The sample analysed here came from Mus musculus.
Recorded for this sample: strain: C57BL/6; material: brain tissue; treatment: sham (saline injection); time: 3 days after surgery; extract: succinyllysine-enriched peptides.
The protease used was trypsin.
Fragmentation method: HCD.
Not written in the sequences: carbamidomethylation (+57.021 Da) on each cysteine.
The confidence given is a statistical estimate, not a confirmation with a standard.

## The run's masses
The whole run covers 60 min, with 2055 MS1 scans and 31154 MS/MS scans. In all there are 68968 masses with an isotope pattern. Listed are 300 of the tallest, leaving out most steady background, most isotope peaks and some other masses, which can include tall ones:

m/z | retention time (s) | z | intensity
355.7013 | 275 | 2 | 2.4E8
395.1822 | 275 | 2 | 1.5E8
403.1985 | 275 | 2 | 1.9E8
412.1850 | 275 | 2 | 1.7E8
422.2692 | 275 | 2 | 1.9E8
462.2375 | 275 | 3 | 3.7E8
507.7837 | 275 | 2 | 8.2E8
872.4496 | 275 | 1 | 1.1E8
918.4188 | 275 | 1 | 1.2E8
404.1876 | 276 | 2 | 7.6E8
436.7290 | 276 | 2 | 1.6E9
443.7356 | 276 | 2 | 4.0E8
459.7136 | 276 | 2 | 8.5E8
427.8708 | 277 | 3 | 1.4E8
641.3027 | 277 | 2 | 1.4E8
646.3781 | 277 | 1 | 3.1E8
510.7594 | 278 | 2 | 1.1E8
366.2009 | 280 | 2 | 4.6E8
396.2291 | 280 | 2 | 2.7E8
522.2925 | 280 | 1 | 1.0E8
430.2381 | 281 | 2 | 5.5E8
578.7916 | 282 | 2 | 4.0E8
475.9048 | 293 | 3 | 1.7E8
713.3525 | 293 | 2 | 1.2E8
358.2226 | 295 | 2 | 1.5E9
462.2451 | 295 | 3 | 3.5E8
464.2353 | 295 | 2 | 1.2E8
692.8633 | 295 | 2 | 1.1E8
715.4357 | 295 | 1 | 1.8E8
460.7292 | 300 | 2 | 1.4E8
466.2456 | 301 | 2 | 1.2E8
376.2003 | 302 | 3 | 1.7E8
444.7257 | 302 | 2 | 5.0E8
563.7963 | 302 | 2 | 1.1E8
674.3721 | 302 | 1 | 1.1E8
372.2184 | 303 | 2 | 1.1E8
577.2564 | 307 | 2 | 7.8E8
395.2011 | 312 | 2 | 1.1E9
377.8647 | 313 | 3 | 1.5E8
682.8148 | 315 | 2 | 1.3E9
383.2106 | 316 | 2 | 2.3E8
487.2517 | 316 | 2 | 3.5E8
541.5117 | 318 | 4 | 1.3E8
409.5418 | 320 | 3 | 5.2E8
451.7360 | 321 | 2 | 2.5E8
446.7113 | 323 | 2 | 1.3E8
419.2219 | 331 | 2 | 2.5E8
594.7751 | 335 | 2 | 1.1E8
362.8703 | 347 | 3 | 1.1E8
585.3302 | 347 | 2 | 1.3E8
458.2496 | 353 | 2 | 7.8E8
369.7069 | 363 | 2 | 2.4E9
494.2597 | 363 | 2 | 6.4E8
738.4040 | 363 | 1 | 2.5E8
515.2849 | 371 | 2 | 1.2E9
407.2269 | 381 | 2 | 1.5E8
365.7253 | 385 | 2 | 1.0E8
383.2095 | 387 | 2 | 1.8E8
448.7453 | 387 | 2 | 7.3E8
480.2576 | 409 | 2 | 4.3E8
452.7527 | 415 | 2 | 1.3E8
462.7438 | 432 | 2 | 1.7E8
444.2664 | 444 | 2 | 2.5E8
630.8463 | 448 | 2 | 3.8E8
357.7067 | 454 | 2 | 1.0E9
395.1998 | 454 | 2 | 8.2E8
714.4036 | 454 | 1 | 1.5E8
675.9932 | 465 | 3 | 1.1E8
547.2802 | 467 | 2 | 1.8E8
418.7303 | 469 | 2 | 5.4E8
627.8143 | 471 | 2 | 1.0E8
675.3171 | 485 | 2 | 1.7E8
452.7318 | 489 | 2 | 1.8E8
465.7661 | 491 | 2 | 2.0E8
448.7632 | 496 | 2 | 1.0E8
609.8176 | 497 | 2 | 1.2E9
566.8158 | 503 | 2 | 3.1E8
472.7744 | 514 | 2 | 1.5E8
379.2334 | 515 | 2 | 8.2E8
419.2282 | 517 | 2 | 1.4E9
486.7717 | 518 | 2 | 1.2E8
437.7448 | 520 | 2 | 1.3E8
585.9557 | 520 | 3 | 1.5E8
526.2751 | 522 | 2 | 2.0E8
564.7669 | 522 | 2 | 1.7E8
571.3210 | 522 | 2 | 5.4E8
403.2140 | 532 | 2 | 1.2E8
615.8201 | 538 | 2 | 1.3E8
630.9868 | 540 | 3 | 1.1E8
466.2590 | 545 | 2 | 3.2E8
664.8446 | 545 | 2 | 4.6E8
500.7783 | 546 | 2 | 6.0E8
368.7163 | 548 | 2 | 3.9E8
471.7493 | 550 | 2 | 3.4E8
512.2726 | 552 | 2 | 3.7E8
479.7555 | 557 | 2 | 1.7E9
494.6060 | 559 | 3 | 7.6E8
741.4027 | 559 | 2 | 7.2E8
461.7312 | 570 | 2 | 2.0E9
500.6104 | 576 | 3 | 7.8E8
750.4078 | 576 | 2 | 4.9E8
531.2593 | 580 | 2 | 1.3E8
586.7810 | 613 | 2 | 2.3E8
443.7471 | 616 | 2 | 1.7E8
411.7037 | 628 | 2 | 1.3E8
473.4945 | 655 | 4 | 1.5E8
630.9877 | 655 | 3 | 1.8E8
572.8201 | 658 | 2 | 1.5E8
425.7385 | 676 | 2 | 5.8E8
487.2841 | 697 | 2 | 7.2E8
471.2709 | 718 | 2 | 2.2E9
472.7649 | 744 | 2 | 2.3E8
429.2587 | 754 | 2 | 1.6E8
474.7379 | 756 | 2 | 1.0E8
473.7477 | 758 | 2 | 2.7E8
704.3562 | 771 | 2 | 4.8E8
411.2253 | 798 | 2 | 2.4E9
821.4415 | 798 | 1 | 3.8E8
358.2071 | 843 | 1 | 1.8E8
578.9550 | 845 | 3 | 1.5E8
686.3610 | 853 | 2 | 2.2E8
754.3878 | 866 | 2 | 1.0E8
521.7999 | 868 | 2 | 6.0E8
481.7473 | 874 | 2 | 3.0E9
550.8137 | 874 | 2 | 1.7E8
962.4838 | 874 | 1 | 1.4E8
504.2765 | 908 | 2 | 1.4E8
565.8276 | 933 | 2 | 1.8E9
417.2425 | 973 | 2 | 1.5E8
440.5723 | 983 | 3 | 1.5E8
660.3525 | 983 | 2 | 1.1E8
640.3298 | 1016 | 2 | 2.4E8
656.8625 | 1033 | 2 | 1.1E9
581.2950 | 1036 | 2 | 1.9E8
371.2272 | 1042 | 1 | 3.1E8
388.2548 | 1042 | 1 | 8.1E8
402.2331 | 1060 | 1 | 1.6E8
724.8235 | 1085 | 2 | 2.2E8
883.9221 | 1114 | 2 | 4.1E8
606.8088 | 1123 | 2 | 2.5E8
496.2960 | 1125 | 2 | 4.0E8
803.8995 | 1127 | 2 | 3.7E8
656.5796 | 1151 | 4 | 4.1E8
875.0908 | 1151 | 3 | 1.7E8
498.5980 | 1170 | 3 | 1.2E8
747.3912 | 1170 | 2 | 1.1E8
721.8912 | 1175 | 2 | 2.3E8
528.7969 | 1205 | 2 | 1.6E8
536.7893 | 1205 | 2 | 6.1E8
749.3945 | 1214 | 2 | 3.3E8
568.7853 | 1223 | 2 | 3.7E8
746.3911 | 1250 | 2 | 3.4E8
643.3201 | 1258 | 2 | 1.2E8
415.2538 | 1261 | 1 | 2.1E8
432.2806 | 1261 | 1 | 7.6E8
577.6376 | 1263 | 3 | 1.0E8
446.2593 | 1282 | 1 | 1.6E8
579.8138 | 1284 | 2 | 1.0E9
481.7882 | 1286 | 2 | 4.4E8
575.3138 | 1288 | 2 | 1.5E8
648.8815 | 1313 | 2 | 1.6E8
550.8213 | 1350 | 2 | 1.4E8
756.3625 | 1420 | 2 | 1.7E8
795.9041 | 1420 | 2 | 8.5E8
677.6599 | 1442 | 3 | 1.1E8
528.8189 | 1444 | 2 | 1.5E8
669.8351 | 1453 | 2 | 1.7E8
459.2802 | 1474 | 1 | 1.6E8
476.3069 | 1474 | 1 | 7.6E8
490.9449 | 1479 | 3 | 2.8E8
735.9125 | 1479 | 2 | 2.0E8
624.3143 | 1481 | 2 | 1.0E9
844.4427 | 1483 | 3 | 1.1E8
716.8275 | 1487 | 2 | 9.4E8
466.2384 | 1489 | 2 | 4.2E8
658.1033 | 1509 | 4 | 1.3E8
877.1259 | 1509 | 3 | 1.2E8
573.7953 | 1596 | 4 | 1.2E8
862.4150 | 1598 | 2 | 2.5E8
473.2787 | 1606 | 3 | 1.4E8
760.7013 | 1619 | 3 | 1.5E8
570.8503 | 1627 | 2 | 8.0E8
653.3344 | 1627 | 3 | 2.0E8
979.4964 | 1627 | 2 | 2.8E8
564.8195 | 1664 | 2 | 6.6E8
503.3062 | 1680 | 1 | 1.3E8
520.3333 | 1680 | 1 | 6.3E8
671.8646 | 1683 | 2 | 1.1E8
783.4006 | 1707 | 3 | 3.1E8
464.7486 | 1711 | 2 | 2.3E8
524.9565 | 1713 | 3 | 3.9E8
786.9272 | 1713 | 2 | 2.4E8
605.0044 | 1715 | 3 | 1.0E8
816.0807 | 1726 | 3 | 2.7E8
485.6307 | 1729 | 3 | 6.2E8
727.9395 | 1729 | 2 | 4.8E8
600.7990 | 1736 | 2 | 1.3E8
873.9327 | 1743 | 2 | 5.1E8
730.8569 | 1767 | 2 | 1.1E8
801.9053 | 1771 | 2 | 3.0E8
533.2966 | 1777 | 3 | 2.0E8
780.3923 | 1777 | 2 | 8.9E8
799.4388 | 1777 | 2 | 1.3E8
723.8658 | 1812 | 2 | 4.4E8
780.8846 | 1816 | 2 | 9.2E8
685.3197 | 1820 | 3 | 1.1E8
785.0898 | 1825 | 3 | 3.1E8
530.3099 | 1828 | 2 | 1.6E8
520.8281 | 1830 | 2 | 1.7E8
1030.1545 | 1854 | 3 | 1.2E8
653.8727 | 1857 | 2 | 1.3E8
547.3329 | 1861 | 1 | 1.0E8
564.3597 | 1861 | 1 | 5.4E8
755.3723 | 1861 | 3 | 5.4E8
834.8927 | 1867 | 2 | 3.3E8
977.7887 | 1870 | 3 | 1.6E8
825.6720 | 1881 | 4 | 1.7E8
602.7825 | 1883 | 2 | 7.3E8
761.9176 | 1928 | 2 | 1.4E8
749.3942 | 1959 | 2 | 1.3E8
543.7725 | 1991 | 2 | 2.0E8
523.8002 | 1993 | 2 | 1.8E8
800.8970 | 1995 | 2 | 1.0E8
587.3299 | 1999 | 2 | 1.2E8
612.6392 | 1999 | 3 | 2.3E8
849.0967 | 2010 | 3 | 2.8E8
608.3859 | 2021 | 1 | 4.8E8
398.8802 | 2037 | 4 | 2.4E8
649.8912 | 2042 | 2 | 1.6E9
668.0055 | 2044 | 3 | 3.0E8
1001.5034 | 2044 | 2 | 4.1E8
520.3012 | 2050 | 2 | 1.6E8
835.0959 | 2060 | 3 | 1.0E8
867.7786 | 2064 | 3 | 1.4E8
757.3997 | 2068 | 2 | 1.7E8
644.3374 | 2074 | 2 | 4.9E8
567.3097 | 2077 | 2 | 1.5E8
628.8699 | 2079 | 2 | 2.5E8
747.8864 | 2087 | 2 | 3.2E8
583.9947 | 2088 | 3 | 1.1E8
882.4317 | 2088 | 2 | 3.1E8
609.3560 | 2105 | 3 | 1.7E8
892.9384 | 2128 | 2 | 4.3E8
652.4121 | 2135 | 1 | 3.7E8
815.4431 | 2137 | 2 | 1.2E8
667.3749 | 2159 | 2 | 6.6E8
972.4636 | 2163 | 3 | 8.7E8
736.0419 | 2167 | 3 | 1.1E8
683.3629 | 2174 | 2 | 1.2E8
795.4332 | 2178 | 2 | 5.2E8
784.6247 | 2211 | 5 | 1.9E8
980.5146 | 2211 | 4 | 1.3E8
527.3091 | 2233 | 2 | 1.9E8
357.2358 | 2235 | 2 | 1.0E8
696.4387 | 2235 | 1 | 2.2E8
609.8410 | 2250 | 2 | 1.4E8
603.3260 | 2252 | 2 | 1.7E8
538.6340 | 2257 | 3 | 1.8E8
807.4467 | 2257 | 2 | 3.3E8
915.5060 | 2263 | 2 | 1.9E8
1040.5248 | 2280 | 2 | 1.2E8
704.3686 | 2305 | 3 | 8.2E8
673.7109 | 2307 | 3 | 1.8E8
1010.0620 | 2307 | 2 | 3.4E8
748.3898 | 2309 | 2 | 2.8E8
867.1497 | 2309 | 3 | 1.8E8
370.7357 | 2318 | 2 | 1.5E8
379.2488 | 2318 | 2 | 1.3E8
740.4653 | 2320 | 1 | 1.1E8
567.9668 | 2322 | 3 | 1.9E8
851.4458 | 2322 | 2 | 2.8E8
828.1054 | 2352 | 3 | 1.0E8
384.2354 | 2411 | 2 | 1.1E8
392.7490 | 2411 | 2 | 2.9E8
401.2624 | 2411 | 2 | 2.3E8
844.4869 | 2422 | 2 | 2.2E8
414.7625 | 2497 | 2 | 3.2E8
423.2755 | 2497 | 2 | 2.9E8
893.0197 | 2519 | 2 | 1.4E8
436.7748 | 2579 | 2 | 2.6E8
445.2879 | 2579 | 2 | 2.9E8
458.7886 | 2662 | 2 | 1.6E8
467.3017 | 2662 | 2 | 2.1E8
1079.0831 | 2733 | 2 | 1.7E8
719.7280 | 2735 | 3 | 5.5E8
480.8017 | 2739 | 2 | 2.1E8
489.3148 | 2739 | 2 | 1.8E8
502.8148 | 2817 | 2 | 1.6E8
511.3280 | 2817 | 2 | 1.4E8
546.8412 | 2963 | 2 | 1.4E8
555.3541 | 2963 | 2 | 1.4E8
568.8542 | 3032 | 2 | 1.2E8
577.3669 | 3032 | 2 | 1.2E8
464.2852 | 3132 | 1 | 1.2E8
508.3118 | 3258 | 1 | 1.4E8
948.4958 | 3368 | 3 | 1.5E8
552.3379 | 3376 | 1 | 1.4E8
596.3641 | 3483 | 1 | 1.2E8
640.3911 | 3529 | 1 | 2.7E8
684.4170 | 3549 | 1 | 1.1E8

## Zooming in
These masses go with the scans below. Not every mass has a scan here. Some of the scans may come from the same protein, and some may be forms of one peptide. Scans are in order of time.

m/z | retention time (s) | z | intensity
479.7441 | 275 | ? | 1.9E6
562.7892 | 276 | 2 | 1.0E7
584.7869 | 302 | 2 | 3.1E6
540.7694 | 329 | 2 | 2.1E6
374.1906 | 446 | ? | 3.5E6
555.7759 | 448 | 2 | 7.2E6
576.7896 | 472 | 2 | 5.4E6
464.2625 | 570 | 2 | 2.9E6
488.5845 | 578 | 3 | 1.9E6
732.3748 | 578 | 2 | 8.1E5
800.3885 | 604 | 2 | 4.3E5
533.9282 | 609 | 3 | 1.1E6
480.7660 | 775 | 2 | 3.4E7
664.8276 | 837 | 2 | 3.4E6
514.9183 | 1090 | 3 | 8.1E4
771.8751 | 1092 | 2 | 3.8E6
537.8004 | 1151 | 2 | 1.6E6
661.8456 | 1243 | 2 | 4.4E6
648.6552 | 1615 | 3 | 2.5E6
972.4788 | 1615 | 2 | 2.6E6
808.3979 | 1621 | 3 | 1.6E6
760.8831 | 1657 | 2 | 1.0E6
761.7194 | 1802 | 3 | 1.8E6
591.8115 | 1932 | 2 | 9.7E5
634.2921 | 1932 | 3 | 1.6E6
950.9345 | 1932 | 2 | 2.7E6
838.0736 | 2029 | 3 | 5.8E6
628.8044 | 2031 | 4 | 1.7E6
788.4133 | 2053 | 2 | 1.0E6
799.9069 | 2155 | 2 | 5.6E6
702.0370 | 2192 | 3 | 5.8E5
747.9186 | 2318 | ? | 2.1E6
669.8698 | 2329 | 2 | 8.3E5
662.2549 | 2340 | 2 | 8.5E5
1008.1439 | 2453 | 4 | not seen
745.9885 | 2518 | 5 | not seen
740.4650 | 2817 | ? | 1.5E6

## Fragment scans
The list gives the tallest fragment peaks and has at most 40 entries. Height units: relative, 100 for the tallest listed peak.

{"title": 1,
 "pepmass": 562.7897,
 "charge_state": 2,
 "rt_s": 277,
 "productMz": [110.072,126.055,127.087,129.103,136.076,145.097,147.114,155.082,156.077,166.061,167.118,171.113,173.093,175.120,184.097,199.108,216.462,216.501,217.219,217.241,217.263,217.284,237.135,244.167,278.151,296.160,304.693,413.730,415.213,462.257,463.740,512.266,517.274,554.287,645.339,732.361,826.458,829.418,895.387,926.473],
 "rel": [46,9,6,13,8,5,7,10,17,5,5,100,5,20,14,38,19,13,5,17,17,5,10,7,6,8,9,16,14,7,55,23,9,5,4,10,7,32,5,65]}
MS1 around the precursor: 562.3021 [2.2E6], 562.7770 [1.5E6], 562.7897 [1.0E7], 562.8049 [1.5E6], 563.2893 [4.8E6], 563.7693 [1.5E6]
Peptide: TPPPSQGK[Succinyl]GR
ID confidence: 0.99
Assignments:
171.113: a2
175.120: y1
199.108: b2
278.151: b3-H2O
296.160: b3
415.213: y7^2+
463.740: y8^2+
512.266: y9^2+
517.274: y4
645.339: y5
732.361: y6
829.418: y7
926.473: y8

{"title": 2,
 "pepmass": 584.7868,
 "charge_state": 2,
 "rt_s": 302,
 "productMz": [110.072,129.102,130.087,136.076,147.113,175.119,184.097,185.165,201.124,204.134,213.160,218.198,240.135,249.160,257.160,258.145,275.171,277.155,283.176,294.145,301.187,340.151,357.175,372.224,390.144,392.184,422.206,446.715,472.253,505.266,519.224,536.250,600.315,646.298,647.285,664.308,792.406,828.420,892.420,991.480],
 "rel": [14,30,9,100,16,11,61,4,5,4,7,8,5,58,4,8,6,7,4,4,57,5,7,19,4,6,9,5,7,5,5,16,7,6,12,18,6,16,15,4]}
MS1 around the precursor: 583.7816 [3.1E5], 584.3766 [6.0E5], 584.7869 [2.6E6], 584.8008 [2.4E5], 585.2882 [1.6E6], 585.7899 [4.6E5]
Peptide: LYK[Succinyl]QNM[Oxidation]QK
ID confidence: 0.99
Assignments:
129.102: y1-H2O
130.087: y1-NH3
136.076: imm Y
147.113: y1
249.160: a2
257.160: y2-H2O
258.145: y2-NH3
275.171: y2
277.155: b2
357.175: int(K[Succinyl]Q)
390.144: int(QNM[Oxidation])
392.184: int(YK[Succinyl])
422.206: y3
446.715: y6^2+
472.253: y4-CH4SO
505.266: b3
519.224: y4-NH3
536.250: y4
600.315: y5-CH4SO
647.285: y5-NH3
664.308: y5
828.420: y6-CH4SO
892.420: y6
991.480: y7-CH4SO

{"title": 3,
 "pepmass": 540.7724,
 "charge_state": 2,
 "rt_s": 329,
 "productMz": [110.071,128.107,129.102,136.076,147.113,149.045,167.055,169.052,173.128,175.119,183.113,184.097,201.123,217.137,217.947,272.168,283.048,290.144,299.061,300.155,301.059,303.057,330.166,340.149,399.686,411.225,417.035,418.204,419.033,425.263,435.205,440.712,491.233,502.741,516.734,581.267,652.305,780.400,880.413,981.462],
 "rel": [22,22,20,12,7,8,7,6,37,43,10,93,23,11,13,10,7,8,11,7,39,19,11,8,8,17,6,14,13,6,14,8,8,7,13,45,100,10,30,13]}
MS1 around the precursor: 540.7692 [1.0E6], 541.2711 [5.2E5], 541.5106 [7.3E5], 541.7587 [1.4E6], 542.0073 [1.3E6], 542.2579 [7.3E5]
Peptide: VTK[Succinyl]AYQDR
ID confidence: 0.90
Assignments:
136.076: imm Y
173.128: a2
175.119: y1
183.113: b2-H2O
201.123: b2
290.144: y2
300.155: int(K[Succinyl]A)
330.166: int(TK[Succinyl])
411.225: b3-H2O
418.204: y3
440.712: y6^2+
491.233: y7^2+
581.267: y4
652.305: y5
880.413: y6
981.462: y7

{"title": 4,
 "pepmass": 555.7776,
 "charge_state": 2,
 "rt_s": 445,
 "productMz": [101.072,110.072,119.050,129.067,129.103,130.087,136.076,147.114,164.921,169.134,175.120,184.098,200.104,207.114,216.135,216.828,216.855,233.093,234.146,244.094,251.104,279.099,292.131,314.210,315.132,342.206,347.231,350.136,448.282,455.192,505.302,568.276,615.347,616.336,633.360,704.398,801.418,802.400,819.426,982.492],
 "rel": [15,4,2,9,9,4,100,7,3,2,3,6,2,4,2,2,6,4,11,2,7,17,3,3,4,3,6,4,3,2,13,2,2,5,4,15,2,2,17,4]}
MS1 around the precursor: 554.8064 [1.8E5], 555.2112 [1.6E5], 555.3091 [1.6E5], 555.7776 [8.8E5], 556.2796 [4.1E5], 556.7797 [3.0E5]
Peptide: GAYDAQGTLSK
ID confidence: 0.99
Assignments:
101.072: a2
129.067: b2
129.103: y1-H2O
130.087: y1-NH3
136.076: imm Y
147.114: y1
200.104: int(AQ)
216.135: y2-H2O
234.146: y2
251.104: int(YD-CO)
279.099: int(YD)
292.131: b3
315.132: int(DAQ)
347.231: y3
350.136: int(AYD)
448.282: y4
505.302: y5
615.347: y6-H2O
616.336: y6-NH3
633.360: y6
704.398: y7
801.418: y8-H2O
802.400: y8-NH3
819.426: y8
982.492: y9

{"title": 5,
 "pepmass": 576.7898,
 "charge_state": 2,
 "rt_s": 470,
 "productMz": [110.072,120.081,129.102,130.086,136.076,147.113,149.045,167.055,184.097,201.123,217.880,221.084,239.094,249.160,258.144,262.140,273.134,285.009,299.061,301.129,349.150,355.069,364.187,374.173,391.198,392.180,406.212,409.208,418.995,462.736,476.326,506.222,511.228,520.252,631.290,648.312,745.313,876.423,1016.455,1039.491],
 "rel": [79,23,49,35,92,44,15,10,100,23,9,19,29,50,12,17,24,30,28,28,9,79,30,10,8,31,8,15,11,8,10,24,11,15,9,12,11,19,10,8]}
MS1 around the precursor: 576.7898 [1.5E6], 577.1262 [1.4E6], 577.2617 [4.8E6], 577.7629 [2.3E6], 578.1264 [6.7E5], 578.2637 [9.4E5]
Relative to scan 2, the neutral mass is about 15.99 Da lighter. Shared peaks include scan 2's y1. Shifted by that mass: that scan's y3 to 406.212, y4 to 520.252, y5 to 648.312, y6 to 876.423.
Peptide: LYK[Succinyl]QNMQK
ID confidence: 0.99
Assignments:
129.102: y1-H2O
130.086: y1-NH3
136.076: imm Y
147.113: y1
249.160: a2
258.144: y2-NH3
406.212: y3
520.252: y4
631.290: y5-NH3
648.312: y5
876.423: y6
1039.491: y7

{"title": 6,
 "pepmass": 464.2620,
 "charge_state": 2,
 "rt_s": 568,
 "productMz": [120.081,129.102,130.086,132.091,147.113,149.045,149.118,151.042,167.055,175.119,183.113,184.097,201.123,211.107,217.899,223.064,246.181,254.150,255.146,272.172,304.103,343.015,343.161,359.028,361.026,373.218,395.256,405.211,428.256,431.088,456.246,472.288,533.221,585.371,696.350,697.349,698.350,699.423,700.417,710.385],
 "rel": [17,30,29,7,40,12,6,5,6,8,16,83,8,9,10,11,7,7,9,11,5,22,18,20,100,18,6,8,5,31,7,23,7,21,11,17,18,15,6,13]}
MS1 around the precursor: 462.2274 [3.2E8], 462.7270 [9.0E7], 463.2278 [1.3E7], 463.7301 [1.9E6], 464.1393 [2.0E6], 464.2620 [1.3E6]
Peptide: K[Succinyl]NIVTPR
ID confidence: 0.90
Assignments:
175.119: y1
201.123: a1
255.146: y2-NH3
272.172: y2
343.161: b2
373.218: y3
456.246: b3
472.288: y4
585.371: y5

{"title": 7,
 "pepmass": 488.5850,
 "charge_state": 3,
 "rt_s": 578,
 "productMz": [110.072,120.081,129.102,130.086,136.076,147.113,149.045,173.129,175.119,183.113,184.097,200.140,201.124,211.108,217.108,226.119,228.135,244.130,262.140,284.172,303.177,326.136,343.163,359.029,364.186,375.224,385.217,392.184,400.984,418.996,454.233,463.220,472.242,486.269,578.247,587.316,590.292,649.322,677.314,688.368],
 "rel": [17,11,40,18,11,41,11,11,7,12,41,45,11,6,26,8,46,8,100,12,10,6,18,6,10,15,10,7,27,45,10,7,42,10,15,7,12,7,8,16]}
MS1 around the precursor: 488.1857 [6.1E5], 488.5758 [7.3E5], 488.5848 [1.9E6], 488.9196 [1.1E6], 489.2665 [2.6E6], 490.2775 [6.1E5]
Peptide: K[Succinyl]YADVVTTTTHK
ID confidence: 0.90
Assignments:
110.072: imm H
129.102: y1-H2O
130.086: y1-NH3
136.076: imm Y
147.113: y1
201.124: a1
284.172: y2
364.186: a2
385.217: y3
392.184: b2
463.220: b3
486.269: y4
578.247: b4
587.316: y5
649.322: a5
677.314: b5
688.368: y6

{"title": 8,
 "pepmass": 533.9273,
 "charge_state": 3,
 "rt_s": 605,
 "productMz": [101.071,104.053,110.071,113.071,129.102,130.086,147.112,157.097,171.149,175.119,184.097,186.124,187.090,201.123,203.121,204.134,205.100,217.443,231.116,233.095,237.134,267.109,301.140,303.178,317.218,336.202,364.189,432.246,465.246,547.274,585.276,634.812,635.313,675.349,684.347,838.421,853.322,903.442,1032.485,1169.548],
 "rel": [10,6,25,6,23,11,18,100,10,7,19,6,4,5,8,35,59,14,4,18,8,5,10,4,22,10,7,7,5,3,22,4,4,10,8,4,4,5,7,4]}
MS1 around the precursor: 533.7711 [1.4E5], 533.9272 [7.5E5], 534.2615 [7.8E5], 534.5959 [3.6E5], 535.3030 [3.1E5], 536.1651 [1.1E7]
Peptide: TMVVHEK[Succinyl]QDDLGK
ID confidence: 0.99
Assignments:
101.071: imm Q
104.053: imm M
110.071: imm H
129.102: y1-H2O
130.086: y1-NH3
147.112: y1
186.124: y2-H2O
203.121: int(MV-CO)
204.134: y2
205.100: a2
231.116: int(MV)
233.095: b2
237.134: int(VH)
267.109: int(HE)
317.218: y3
336.202: int(VVH)
432.246: y4
465.246: int(VVHE)
547.274: y5
585.276: y9^2+
634.812: y10^2+
635.313: y10^2+ isotope
675.349: y11-H2O^2+
684.347: y11^2+
903.442: y7
1032.485: y8
1169.548: y9

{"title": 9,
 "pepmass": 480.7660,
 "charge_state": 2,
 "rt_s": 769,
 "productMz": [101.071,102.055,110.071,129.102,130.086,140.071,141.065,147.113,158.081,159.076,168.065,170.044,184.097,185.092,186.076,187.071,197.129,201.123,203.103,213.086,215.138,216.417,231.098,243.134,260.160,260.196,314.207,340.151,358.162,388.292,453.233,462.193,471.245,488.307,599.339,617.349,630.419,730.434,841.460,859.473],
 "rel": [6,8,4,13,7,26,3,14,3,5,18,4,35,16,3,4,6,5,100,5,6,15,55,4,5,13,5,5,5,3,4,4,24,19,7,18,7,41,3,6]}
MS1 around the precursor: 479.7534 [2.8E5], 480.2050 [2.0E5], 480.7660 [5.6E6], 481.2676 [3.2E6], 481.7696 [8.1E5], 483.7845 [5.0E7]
Peptide: TELEK[Succinyl]LK
ID confidence: 0.50
Competing matches: TEIEK[Succinyl]IK (0.50)
Leucine and isoleucine cannot be told apart here.
Assignments (best match):
102.055: imm E
129.102: y1-H2O
130.086: y1-NH3
147.113: y1
203.103: a2
213.086: b2-H2O
215.138: int(EL-CO)
231.098: b2
243.134: int(EL)
260.196: y2
340.151: int(EK[Succinyl]-H2O)
358.162: int(EK[Succinyl])
453.233: int(LEK[Succinyl]-H2O)
471.245: int(LEK[Succinyl])
488.307: y3
599.339: y4-H2O
617.349: y4
730.434: y5
841.460: y6-H2O
859.473: y6

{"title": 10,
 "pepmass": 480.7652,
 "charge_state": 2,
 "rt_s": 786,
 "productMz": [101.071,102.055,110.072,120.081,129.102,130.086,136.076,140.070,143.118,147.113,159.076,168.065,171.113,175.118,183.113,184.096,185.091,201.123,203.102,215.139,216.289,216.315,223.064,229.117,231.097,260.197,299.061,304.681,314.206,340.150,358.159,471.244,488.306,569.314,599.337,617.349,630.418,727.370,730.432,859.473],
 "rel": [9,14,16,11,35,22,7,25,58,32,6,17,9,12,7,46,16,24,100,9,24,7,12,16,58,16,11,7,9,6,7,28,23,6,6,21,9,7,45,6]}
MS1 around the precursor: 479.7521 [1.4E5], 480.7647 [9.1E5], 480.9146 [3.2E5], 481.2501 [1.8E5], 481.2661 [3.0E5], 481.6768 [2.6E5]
Peptide: TELEK[Succinyl]LK
ID confidence: 0.50
Competing matches: TEIEK[Succinyl]IK (0.50)
Leucine and isoleucine cannot be told apart here.
Assignments (best match):
102.055: imm E
129.102: y1-H2O
130.086: y1-NH3
147.113: y1
203.102: a2
231.097: b2
260.197: y2
340.150: int(EK[Succinyl]-H2O)
358.159: int(EK[Succinyl])
471.244: int(LEK[Succinyl])
488.306: y3
599.337: y4-H2O
617.349: y4
730.432: y5
859.473: y6

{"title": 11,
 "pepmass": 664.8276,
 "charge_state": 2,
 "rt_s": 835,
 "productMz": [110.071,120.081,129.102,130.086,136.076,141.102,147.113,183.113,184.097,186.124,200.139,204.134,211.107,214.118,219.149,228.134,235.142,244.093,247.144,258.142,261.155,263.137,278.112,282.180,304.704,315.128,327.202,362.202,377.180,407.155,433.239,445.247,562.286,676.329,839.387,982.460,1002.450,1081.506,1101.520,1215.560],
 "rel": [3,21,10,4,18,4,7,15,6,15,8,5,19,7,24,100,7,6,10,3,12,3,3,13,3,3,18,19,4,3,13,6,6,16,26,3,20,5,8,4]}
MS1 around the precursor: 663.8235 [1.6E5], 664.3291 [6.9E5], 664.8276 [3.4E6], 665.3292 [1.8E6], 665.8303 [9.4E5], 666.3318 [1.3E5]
Peptide: INVYYNEATGGK
ID confidence: 0.99
Assignments:
129.102: y1-H2O
130.086: y1-NH3
136.076: imm Y
147.113: y1
186.124: y2-H2O
200.139: a2
204.134: y2
211.107: b2-NH3
214.118: int(NV)
228.134: b2
235.142: int(VY-CO)
244.093: int(NE)
261.155: y3
263.137: int(VY)
278.112: int(YN)
315.128: int(NEA)
327.202: b3
362.202: y4
377.180: int(NVY)
407.155: int(YNE)
433.239: y5
562.286: y6
676.329: y7
839.387: y8
1002.450: y9
1101.520: y10
1215.560: y11

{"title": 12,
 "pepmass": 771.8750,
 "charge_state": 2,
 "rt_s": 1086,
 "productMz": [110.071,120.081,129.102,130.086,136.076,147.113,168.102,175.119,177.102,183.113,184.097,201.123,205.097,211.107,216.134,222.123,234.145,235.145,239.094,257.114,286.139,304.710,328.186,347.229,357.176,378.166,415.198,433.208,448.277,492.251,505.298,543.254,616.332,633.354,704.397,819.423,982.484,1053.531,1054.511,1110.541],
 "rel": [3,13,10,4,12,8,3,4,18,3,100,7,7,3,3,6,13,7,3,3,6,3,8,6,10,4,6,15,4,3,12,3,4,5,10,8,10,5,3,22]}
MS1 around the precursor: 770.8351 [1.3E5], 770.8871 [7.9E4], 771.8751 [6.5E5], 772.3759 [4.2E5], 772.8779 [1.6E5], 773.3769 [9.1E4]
Relative to scan 4, this peptide measures about 432.19 Da heavier. Shared peaks include scan 4's y2, y3, y4, y5, y6, y7, y8 and y9.
Peptide: GFK[Succinyl]GAYDAQGTLSK
ID confidence: 0.99
Assignments:
120.081: imm F
129.102: y1-H2O
130.086: y1-NH3
136.076: imm Y
147.113: y1
177.102: a2
183.113: int(LS-H2O)
201.123: int(LS)
205.097: b2
216.134: y2-H2O
234.145: y2
286.139: int(K[Succinyl]G)
347.229: y3
357.176: int(K[Succinyl]GA)
415.198: b3-H2O
433.208: b3
448.277: y4
505.298: y5
543.254: b5-H2O
616.332: y6-NH3
633.354: y6
704.397: y7
819.423: y8
982.484: y9
1053.531: y10
1110.541: y11

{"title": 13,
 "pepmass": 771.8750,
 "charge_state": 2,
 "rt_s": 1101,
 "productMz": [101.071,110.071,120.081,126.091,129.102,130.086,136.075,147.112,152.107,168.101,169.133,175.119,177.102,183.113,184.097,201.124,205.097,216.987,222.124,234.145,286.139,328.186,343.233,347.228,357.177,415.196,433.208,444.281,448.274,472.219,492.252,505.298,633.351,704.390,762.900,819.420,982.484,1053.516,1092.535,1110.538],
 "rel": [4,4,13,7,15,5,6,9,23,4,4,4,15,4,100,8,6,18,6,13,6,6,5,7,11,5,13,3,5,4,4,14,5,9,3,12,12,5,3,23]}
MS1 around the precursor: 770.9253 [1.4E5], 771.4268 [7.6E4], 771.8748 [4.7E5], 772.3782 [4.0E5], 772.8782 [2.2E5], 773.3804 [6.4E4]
Same precursor as scan 12 and at about the same time. Shared peaks include that scan's y4, y5, y6, y7, y8, y9, y10 and y11.
Peptide: GFK[Succinyl]GAYDAQGTLSK
ID confidence: 0.99
Assignments:
101.071: imm Q
120.081: imm F
129.102: y1-H2O
130.086: y1-NH3
136.075: imm Y
147.112: y1
177.102: a2
183.113: int(LS-H2O)
201.124: int(LS)
205.097: b2
234.145: y2
286.139: int(K[Succinyl]G)
347.228: y3
357.177: int(K[Succinyl]GA)
415.196: b3-H2O
433.208: b3
448.274: y4
472.219: b4-H2O
505.298: y5
633.351: y6
704.390: y7
819.420: y8
982.484: y9
1053.516: y10
1092.535: y11-H2O
1110.538: y11

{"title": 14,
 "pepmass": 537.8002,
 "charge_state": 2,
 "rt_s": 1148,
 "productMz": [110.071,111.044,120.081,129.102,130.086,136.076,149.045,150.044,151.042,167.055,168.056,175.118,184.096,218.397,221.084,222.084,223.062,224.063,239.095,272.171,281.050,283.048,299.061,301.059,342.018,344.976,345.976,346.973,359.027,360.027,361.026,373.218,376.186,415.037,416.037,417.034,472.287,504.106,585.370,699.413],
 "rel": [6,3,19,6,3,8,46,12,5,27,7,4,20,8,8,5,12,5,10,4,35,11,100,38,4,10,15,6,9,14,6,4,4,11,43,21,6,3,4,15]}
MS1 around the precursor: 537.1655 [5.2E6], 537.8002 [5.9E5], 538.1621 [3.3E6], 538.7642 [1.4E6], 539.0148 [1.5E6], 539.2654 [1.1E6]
Peptide: FK[Succinyl]NIVTPR
ID confidence: 0.40
Assignments:
120.081: imm F
175.118: y1
272.171: y2
373.218: y3
376.186: b2
472.287: y4
585.370: y5
699.413: y6

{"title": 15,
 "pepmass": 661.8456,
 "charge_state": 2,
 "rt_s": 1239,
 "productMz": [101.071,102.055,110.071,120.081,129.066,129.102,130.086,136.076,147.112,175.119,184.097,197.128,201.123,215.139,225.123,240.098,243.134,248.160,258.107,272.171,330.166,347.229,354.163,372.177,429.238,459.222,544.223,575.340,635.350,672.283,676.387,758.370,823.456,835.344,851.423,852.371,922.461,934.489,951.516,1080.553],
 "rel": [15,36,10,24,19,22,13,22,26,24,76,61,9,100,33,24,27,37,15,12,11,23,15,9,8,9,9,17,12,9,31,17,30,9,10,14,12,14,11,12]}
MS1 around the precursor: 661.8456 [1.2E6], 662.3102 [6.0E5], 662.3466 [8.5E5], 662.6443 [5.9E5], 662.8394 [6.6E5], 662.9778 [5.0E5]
Peptide: ELEQFTK[Succinyl]VTK
ID confidence: 0.99
Assignments:
101.071: imm Q
102.055: a1
120.081: imm F
129.102: y1-H2O
130.086: y1-NH3
147.112: y1
201.123: int(VT)
215.139: a2
225.123: b2-H2O
240.098: int(EQ-H2O)
243.134: b2
248.160: y2
258.107: int(EQ)
330.166: int(TK[Succinyl])
347.229: y3
354.163: b3-H2O
372.177: b3
575.340: y4
676.387: y5
823.456: y6
934.489: y7-NH3
951.516: y7
1080.553: y8

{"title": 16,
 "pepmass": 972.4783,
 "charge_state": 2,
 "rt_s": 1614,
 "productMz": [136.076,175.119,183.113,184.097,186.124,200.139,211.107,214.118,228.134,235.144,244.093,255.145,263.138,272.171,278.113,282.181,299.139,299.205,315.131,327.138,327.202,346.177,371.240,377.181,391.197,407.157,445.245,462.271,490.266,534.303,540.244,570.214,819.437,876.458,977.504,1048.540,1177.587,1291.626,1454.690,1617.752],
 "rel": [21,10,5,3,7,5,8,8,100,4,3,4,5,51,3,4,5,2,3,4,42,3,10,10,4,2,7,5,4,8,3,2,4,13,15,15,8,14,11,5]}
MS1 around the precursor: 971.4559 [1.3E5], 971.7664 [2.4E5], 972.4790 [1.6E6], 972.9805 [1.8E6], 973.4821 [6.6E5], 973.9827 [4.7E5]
Against scan 11, the neutral mass is about 615.30 Da heavier. The peaks in common include that scan's b2 and b3. Shifted by that mass: scan 11's y2 to 819.437 (y6 here), y3 to 876.458 (y7 here), y4 to 977.504 (y8 here), y5 to 1048.540 (y9 here), y6 to 1177.587 (y10 here).
Peptide: INVYYNEATGGK[Succinyl]YVPR
ID confidence: 0.99
Assignments:
136.076: imm Y
175.119: y1
186.124: int(NV-CO)
200.139: a2
211.107: b2-NH3
214.118: int(NV)
228.134: b2
235.144: int(VY-CO)
244.093: int(NE)
255.145: y2-NH3
263.138: int(VY)
272.171: y2
278.113: int(YN)
299.205: a3
315.131: int(NEA)
327.202: b3
371.240: y3
377.181: int(NVY)
407.157: int(YNE)
462.271: a4
490.266: b4
534.303: y4
540.244: int(NVYY)
819.437: y6
876.458: y7
977.504: y8
1048.540: y9
1177.587: y10
1291.626: y11
1454.690: y12
1617.752: y13

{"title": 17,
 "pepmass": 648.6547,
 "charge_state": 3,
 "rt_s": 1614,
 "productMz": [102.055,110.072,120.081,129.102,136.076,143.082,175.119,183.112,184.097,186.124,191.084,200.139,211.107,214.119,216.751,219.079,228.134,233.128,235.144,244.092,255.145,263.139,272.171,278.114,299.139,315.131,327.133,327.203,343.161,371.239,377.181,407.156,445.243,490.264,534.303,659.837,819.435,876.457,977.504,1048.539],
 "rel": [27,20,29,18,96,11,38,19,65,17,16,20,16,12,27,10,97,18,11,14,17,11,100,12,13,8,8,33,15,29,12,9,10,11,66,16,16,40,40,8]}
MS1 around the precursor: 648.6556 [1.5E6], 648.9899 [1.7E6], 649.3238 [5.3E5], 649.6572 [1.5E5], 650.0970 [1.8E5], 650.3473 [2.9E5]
Same neutral mass as scan 16, at another charge and at about the same time. The peaks in common include that scan's y1, y2, y3, y4, y6, y7, y8 and y9.
Peptide: INVYYNEATGGK[Succinyl]YVPR
ID confidence: 0.99
Assignments:
102.055: imm E
136.076: imm Y
175.119: y1
186.124: y3^2+
200.139: a2
211.107: b2-NH3
214.119: int(NV)
228.134: b2
235.144: int(VY-CO)
244.092: int(NE)
255.145: y2-NH3
263.139: int(VY)
272.171: y2
278.114: int(YN)
299.139: int(YY-CO)
315.131: int(NEA)
327.133: int(YY)
327.203: b3
343.161: int(GGK[Succinyl])
371.239: y3
377.181: int(NVY)
407.156: int(YNE)
490.264: b4
534.303: y4
819.435: y6
876.457: y7
977.504: y8
1048.539: y9

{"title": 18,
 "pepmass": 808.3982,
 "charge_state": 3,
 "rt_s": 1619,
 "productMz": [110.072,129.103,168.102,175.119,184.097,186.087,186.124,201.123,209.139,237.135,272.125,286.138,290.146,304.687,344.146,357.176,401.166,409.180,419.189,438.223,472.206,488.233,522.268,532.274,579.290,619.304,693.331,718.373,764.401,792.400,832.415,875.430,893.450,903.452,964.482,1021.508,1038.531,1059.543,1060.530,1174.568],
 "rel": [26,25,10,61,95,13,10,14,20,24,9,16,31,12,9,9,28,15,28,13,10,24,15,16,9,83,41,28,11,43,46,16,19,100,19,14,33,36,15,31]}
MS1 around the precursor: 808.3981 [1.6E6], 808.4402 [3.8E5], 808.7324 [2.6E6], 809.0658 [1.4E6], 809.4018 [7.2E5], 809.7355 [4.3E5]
Peptide: HVGDLGNVTAGK[Succinyl]DGVANVSIEDR
ID confidence: 0.99
Assignments:
110.072: imm H
175.119: y1
186.087: int(AN)
201.123: int(VT)
209.139: a2
237.135: b2
272.125: int(VGD)
286.138: int(GK[Succinyl])
290.146: y2
344.146: int(K[Succinyl]D)
357.176: int(AGK[Succinyl])
401.166: int(GK[Succinyl]D)
409.180: b4
419.189: y3
438.223: b9-H2O^2+
472.206: int(AGK[Succinyl]D)
522.268: b5
532.274: y4
579.290: b6
619.304: y5
693.331: b7
718.373: y6
764.401: a8
792.400: b8
832.415: y7
875.430: b9-H2O
893.450: b9
903.452: y8
964.482: b10
1021.508: b11
1059.543: y10
1174.568: y11

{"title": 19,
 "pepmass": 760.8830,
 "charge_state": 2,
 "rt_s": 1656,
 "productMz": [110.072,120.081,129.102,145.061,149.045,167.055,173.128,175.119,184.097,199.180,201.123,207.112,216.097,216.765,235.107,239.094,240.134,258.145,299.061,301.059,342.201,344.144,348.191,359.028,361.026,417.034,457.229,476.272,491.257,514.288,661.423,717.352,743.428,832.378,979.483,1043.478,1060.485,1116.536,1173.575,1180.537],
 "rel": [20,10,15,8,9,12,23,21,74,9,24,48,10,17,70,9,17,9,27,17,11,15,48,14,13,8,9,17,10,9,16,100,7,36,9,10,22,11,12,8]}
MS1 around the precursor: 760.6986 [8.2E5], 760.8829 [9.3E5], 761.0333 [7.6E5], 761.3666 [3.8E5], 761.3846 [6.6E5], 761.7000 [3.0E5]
Peptide: SFLLK[Succinyl]DPETSQR
ID confidence: 0.99
Assignments:
120.081: imm F
175.119: y1
207.112: a2
216.097: int(SQ)
235.107: b2
342.201: int(LK[Succinyl])
344.144: int(K[Succinyl]D)
348.191: b3
457.229: int(LK[Succinyl]D)
491.257: y4
717.352: y6
832.378: y7
1060.485: y8
1173.575: y9

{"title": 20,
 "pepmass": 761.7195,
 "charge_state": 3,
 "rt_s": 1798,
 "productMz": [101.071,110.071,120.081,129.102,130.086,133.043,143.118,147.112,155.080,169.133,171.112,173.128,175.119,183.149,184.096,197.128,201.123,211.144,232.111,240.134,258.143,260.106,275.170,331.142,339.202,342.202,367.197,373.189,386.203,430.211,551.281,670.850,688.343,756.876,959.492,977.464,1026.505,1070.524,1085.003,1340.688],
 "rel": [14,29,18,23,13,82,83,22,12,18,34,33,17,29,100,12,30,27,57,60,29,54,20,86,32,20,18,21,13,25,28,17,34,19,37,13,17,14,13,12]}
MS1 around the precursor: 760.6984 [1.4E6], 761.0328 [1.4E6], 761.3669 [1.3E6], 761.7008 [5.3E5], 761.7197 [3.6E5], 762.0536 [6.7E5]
Peptide: AVCVLK[Succinyl]GDGPVQGTIHFEQK
ID confidence: 0.99
Assignments:
101.071: imm Q
110.071: imm H
120.081: imm F
129.102: y1-H2O
130.086: y1-NH3
133.043: imm C(cam)
143.118: a2
147.112: y1
155.080: int(GP)
169.133: int(PV-CO)
171.112: b2
197.128: int(PV)
232.111: int(VC-CO)
258.143: y2-NH3
260.106: int(VC)
275.170: y2
331.142: b3
342.202: int(LK[Succinyl])
373.189: int(CVL)
386.203: b6^2+
430.211: b4
551.281: y4
670.850: y12^2+
688.343: y5
756.876: y14^2+
959.492: y8
1070.524: y9-NH3
1340.688: y12

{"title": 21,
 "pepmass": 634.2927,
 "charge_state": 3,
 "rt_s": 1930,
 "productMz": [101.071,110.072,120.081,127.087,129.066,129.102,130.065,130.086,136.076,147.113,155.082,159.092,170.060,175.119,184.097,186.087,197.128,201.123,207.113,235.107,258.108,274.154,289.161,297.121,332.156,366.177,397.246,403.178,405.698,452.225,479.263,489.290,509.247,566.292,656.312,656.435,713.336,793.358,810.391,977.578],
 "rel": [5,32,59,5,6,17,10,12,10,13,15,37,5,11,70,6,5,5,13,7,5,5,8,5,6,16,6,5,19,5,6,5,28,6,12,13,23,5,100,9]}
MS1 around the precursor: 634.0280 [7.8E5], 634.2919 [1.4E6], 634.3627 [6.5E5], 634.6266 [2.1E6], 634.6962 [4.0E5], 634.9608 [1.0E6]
Peptide: FSWGAEGQK[Succinyl]PGFGYGGR
ID confidence: 0.99
Assignments:
101.071: imm Q
120.081: imm F
127.087: int(PG-CO)
129.066: int(GA)
136.076: imm Y
155.082: int(PG)
159.092: imm W
175.119: y1
186.087: int(GQ)
207.113: a2
235.107: b2
258.108: int(GAE)
289.161: y3
403.178: b3-H2O
405.698: y8^2+
452.225: y4
509.247: y5
656.312: y6
713.336: y7
793.358: y8-NH3
810.391: y8

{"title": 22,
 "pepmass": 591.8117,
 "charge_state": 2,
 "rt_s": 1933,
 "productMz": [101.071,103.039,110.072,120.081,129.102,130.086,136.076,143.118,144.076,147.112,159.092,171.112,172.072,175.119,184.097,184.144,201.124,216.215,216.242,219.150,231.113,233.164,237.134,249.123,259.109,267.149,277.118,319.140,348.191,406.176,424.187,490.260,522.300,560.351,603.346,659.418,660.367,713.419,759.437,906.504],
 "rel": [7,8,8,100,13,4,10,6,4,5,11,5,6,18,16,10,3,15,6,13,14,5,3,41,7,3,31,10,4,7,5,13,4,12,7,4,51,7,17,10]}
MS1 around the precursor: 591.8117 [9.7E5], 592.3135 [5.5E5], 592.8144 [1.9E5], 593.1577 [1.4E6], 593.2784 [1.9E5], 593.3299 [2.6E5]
Peptide: EFFVGLSK[Succinyl]R
ID confidence: 0.99
Assignments:
120.081: imm F
143.118: int(GL-CO)
171.112: int(GL)
175.119: y1
201.124: int(LS)
249.123: a2
259.109: b2-H2O
277.118: b2
406.176: b3-H2O
424.187: b3
490.260: y3
603.346: y4
660.367: y5
759.437: y6
906.504: y7

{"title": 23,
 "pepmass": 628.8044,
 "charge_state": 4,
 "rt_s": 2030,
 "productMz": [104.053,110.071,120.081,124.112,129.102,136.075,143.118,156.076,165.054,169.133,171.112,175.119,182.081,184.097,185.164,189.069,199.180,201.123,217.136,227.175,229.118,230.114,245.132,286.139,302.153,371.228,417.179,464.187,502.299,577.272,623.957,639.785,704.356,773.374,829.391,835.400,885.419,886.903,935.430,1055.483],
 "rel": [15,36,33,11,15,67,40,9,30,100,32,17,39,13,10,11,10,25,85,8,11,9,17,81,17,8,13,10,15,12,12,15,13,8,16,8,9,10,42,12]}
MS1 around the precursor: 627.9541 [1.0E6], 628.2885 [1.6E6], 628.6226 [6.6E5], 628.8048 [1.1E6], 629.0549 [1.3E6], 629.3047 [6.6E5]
Peptide: IMGLDLPDGGHLTHGYMSDVK[Succinyl]R
ID confidence: 0.90
Assignments:
104.053: imm M
110.071: imm H
136.075: imm Y
143.118: int(GL-CO)
171.112: int(GL)
175.119: y1
189.069: int(MG)
201.123: int(LD-CO)
217.136: a2
229.118: int(LD)
245.132: b2
286.139: int(GLD)
302.153: b3
417.179: int(MGLD)
464.187: int(PDGGH)
502.299: y3
577.272: int(PDGGHL)
623.957: y16^3+
704.356: y5
829.391: y14^2+
835.400: y6
886.903: y15^2+
935.430: y16^2+
1055.483: y8

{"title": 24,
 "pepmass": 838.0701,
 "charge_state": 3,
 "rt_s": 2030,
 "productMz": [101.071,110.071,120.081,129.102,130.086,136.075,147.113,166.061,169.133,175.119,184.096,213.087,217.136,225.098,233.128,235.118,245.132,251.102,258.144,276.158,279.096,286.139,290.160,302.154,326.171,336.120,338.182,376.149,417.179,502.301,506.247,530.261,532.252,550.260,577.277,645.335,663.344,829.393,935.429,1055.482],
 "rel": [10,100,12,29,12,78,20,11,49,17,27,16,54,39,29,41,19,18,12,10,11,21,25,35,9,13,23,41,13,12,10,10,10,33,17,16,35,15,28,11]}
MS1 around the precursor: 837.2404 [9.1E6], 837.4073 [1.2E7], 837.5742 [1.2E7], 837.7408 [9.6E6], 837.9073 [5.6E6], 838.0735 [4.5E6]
The same neutral mass as scan 23, in a different charge state and at about the same time. Recurring here: that scan's b2, b3, y1, y3, y8, y14^2+ and y16^2+.
Peptide: IMGLDLPDGGHLTHGYMSDVK[Succinyl]R
ID confidence: 0.90
Assignments:
110.071: imm H
136.075: imm Y
175.119: y1
217.136: a2
245.132: b2
286.139: int(GLD)
302.154: b3
326.171: int(DLP)
417.179: int(MGLD)
502.301: y3
530.261: b5
577.277: int(PDGGHL)
829.393: y14^2+
935.429: y16^2+
1055.482: y8

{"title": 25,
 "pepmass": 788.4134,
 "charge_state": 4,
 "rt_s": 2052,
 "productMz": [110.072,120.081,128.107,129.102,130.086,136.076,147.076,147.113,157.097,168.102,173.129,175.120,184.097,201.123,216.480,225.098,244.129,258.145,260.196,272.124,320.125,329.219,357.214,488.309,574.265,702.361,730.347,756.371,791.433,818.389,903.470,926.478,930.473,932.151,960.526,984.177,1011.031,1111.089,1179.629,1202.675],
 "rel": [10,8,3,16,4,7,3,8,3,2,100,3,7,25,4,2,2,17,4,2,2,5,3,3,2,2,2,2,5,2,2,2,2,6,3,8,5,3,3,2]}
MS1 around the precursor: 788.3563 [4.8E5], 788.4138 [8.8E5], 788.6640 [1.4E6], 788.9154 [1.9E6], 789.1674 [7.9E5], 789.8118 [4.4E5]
Peptide: SLGVSTTFHSLPNLN[Deamidated]HELNKTELEK[Succinyl]LK
ID confidence: 0.20
Competing matches: SLGVSTTFHSLPN[Deamidated]LNHELNKTELEK[Succinyl]LK (0.15)
Assignments (best match):
110.072: imm H
120.081: imm F
129.102: y1-H2O
130.086: y1-NH3
147.113: y1
157.097: int(GV)
173.129: a2
201.123: b2
225.098: int(HS)
244.129: int(GVS)
258.145: b3
260.196: y2
329.219: a4
357.214: b4
488.309: y3
791.433: y12^2+
930.473: b9
932.151: y23^3+
960.526: y7
984.177: y25^3+
1011.031: y16^2+
1111.089: y18^2+
1179.629: y19^2+
1202.675: y9

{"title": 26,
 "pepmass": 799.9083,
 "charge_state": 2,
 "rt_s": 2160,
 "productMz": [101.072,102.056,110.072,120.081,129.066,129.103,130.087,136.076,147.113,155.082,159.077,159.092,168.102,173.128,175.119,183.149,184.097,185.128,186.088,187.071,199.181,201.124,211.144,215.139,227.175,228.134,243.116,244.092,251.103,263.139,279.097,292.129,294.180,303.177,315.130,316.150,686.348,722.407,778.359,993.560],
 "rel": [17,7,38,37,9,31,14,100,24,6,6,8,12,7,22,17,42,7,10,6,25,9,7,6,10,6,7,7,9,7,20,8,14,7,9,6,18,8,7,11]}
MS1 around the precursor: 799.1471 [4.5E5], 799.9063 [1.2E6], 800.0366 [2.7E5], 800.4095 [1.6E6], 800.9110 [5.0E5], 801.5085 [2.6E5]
Against scan 4, this peptide measures about 488.26 Da heavier. Recurring here: that scan's b2, b3 and y1. Shifted by that mass: that scan's y2 to 722.407 (y5 here), y5 to 993.560 (y8 here).
Peptide: GAYDAQGTLSK[Succinyl]IFK
ID confidence: 0.90
Assignments:
101.072: a2
120.081: imm F
129.066: b2
129.103: y1-H2O
130.087: y1-NH3
136.076: imm Y
147.113: y1
292.129: b3
294.180: y2
315.130: int(DAQ)
722.407: y5
993.560: y8

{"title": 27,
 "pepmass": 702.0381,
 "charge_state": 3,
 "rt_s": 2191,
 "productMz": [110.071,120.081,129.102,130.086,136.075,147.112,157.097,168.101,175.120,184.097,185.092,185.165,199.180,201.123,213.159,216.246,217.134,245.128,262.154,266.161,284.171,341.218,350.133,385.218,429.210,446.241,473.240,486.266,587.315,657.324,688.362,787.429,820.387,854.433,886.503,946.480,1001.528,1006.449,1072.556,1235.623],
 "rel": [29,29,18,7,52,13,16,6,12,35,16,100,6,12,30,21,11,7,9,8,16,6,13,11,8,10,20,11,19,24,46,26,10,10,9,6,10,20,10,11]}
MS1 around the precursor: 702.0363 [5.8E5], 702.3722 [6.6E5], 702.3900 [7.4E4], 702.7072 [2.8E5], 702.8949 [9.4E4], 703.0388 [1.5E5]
Relative to scan 7, the neutral mass is about 640.36 Da heavier. Shared peaks include that scan's y1, y2, y3, y4, y5 and y6.
Peptide: VIPSPFK[Succinyl]YADVVTTTTHK
ID confidence: 0.99
Assignments:
110.071: imm H
120.081: imm F
129.102: y1-H2O
130.086: y1-NH3
136.075: imm Y
147.112: y1
157.097: int(PS-CO)
185.092: int(PS)
185.165: a2
201.123: int(VT)
213.159: b2
217.134: int(PF-CO)
245.128: int(PF)
266.161: y2-H2O
284.171: y2
350.133: int(YAD)
385.218: y3
429.210: int(PSPF)
473.240: int(PFK[Succinyl])
486.266: y4
587.315: y5
657.324: int(PSPFK[Succinyl])
688.362: y6
787.429: y7
820.387: int(PSPFK[Succinyl]Y)
854.433: y14^2+
886.503: y8
946.480: y16^2+
1001.528: y9
1072.556: y10
1235.623: y11

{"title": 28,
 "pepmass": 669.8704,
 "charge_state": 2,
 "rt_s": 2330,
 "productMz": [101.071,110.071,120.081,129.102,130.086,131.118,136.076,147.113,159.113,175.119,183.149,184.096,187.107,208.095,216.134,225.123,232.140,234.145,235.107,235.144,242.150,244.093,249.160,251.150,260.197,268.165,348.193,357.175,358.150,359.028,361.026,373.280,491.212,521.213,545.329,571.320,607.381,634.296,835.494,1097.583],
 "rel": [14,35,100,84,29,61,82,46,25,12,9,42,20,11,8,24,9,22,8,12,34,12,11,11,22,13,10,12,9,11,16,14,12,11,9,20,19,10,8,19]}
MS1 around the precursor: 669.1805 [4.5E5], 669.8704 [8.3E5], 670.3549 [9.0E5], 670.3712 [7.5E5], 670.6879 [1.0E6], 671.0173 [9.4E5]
Peptide: LQDFK[Succinyl]SFLLK
ID confidence: 0.99
Assignments:
101.071: imm Q
120.081: imm F
129.102: y1-H2O
130.086: y1-NH3
147.113: y1
225.123: b2-NH3
242.150: b2
260.197: y2
348.193: int(SFL)
357.175: b3
373.280: y3
491.212: int(DFK[Succinyl])
607.381: y5
835.494: y6
1097.583: y8

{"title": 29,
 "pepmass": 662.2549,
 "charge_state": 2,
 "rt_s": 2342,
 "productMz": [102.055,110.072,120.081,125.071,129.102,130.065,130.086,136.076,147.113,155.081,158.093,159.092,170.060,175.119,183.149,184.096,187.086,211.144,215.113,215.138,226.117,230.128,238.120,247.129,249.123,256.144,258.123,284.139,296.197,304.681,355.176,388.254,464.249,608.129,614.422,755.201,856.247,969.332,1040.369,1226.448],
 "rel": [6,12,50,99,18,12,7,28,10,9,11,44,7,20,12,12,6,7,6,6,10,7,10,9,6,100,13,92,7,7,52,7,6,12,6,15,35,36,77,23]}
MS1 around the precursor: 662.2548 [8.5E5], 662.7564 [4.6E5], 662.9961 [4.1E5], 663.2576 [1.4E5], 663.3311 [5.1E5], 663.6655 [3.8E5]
Peptide: unassigned

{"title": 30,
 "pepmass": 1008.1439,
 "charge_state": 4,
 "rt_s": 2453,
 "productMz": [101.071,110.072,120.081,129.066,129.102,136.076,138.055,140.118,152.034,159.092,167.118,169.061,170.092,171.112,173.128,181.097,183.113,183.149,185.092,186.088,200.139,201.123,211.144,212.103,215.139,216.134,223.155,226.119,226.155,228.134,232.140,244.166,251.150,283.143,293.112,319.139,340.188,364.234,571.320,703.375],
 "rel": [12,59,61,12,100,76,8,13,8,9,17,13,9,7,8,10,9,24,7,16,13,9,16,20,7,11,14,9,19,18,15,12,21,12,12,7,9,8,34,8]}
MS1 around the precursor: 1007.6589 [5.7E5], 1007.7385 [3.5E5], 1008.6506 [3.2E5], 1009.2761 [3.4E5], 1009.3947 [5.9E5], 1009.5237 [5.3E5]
Peptide: no peptide assigned

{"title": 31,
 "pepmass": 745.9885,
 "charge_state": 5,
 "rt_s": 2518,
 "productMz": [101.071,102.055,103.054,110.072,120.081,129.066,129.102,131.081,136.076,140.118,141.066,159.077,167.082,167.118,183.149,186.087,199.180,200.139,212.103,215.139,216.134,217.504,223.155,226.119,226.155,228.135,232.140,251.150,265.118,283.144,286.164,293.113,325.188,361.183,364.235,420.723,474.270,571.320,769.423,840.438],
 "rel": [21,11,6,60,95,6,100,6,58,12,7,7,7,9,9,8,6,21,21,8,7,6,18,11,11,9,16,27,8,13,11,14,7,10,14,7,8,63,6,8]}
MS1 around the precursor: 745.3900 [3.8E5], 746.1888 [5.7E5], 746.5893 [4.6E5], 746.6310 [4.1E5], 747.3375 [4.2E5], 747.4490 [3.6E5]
Peptide: none found

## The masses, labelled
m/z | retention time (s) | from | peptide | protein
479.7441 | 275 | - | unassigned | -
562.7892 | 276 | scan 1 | TPPPSQGK[Succinyl]GR | Mbp
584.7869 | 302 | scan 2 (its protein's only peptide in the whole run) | LYK[Succinyl]QNM[Oxidation]QK | Mto1 (rests on one peptide)
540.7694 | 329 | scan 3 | VTK[Succinyl]AYQDR | Ndufb10
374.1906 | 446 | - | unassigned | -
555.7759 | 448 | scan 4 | GAYDAQGTLSK | Mbp (or a close relative)
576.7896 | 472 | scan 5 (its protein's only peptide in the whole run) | LYK[Succinyl]QNMQK | Mto1 (rests on one peptide)
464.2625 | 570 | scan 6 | K[Succinyl]NIVTPR | Mbp (or a close relative)
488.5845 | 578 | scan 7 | K[Succinyl]YADVVTTTTHK | Shmt2
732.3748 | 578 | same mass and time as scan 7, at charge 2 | K[Succinyl]YADVVTTTTHK | Shmt2
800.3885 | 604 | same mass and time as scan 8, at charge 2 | TMVVHEK[Succinyl]QDDLGK | Sod1
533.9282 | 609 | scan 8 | TMVVHEK[Succinyl]QDDLGK | Sod1
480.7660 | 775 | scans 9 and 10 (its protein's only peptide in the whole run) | TELEK[Succinyl]LK (I or L uncertain) | Lyplal1 (or a close relative) (rests on one peptide)
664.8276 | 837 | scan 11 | INVYYNEATGGK | Tubb4b
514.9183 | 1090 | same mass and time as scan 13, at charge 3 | GFK[Succinyl]GAYDAQGTLSK | Mbp (or a close relative)
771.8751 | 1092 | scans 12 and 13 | GFK[Succinyl]GAYDAQGTLSK | Mbp (or a close relative)
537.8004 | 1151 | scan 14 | FK[Succinyl]NIVTPR (only a guess) | Mbp (or a close relative), if the peptide is right
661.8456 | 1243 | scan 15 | ELEQFTK[Succinyl]VTK | Ndufb10
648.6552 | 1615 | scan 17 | INVYYNEATGGK[Succinyl]YVPR | Tubb4b
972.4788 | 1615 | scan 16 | INVYYNEATGGK[Succinyl]YVPR | Tubb4b
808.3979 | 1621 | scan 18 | HVGDLGNVTAGK[Succinyl]DGVANVSIEDR | Sod1
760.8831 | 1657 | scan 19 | SFLLK[Succinyl]DPETSQR | Shmt2
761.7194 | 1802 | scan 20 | AVCVLK[Succinyl]GDGPVQGTIHFEQK | Sod1
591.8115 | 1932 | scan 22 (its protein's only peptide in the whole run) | EFFVGLSK[Succinyl]R | Ddah1 (rests on one peptide)
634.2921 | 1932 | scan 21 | FSWGAEGQK[Succinyl]PGFGYGGR | Mbp (or a close relative)
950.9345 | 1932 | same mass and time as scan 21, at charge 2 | FSWGAEGQK[Succinyl]PGFGYGGR | Mbp (or a close relative)
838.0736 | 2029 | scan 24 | IMGLDLPDGGHLTHGYMSDVK[Succinyl]R | Shmt2
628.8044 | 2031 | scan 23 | IMGLDLPDGGHLTHGYMSDVK[Succinyl]R | Shmt2
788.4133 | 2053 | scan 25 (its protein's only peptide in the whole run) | SLGVSTTFHSLPNLN[Deamidated]HELNKTELEK[Succinyl]LK (only a guess) | Lyplal1, if the peptide is right (rests on one peptide)
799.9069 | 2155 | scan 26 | GAYDAQGTLSK[Succinyl]IFK | Mbp (or a close relative)
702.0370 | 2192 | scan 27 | VIPSPFK[Succinyl]YADVVTTTTHK | Shmt2
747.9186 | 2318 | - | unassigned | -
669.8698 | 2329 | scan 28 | LQDFK[Succinyl]SFLLK | Shmt2
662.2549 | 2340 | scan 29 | unassigned | -
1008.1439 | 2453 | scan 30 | unassigned | -
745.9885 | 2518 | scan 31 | unassigned | -
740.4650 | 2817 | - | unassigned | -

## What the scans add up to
- Scans 1, 4, 6, 12, 13, 21 and 26: 6 peptides of Isoform 4 of Myelin basic protein (Mbp, P04370-4). These scans cover residues 115-131, 138-154 and 164-180 of its 195 residues. 5 of the peptides could also come from a close relative. Scan 14 may belong here too.
- Scans 3 and 15: 2 peptides of NADH dehydrogenase [ubiquinone] 1 beta subcomplex subunit 10 (Ndufb10, Q9DCS9). These scans cover residues 128-142 of its 176 residues.
- Scans 7, 19, 23, 24, 27 and 28: 5 peptides of Serine hydroxymethyltransferase, mitochondrial (Shmt2, Q9CZN7). These scans cover residues 161-182, 263-280 and 465-481 of its 504 residues.
- Scans 8, 18 and 20: 3 peptides of Superoxide dismutase [Cu-Zn] (Sod1, P08228). These scans cover residues 5-24, 81-103 and 117-129 of its 154 residues.
- Scans 11, 16 and 17: 2 peptides of Tubulin beta-4B chain (Tubb4b, P68372). These scans cover residues 47-62 of its 445 residues.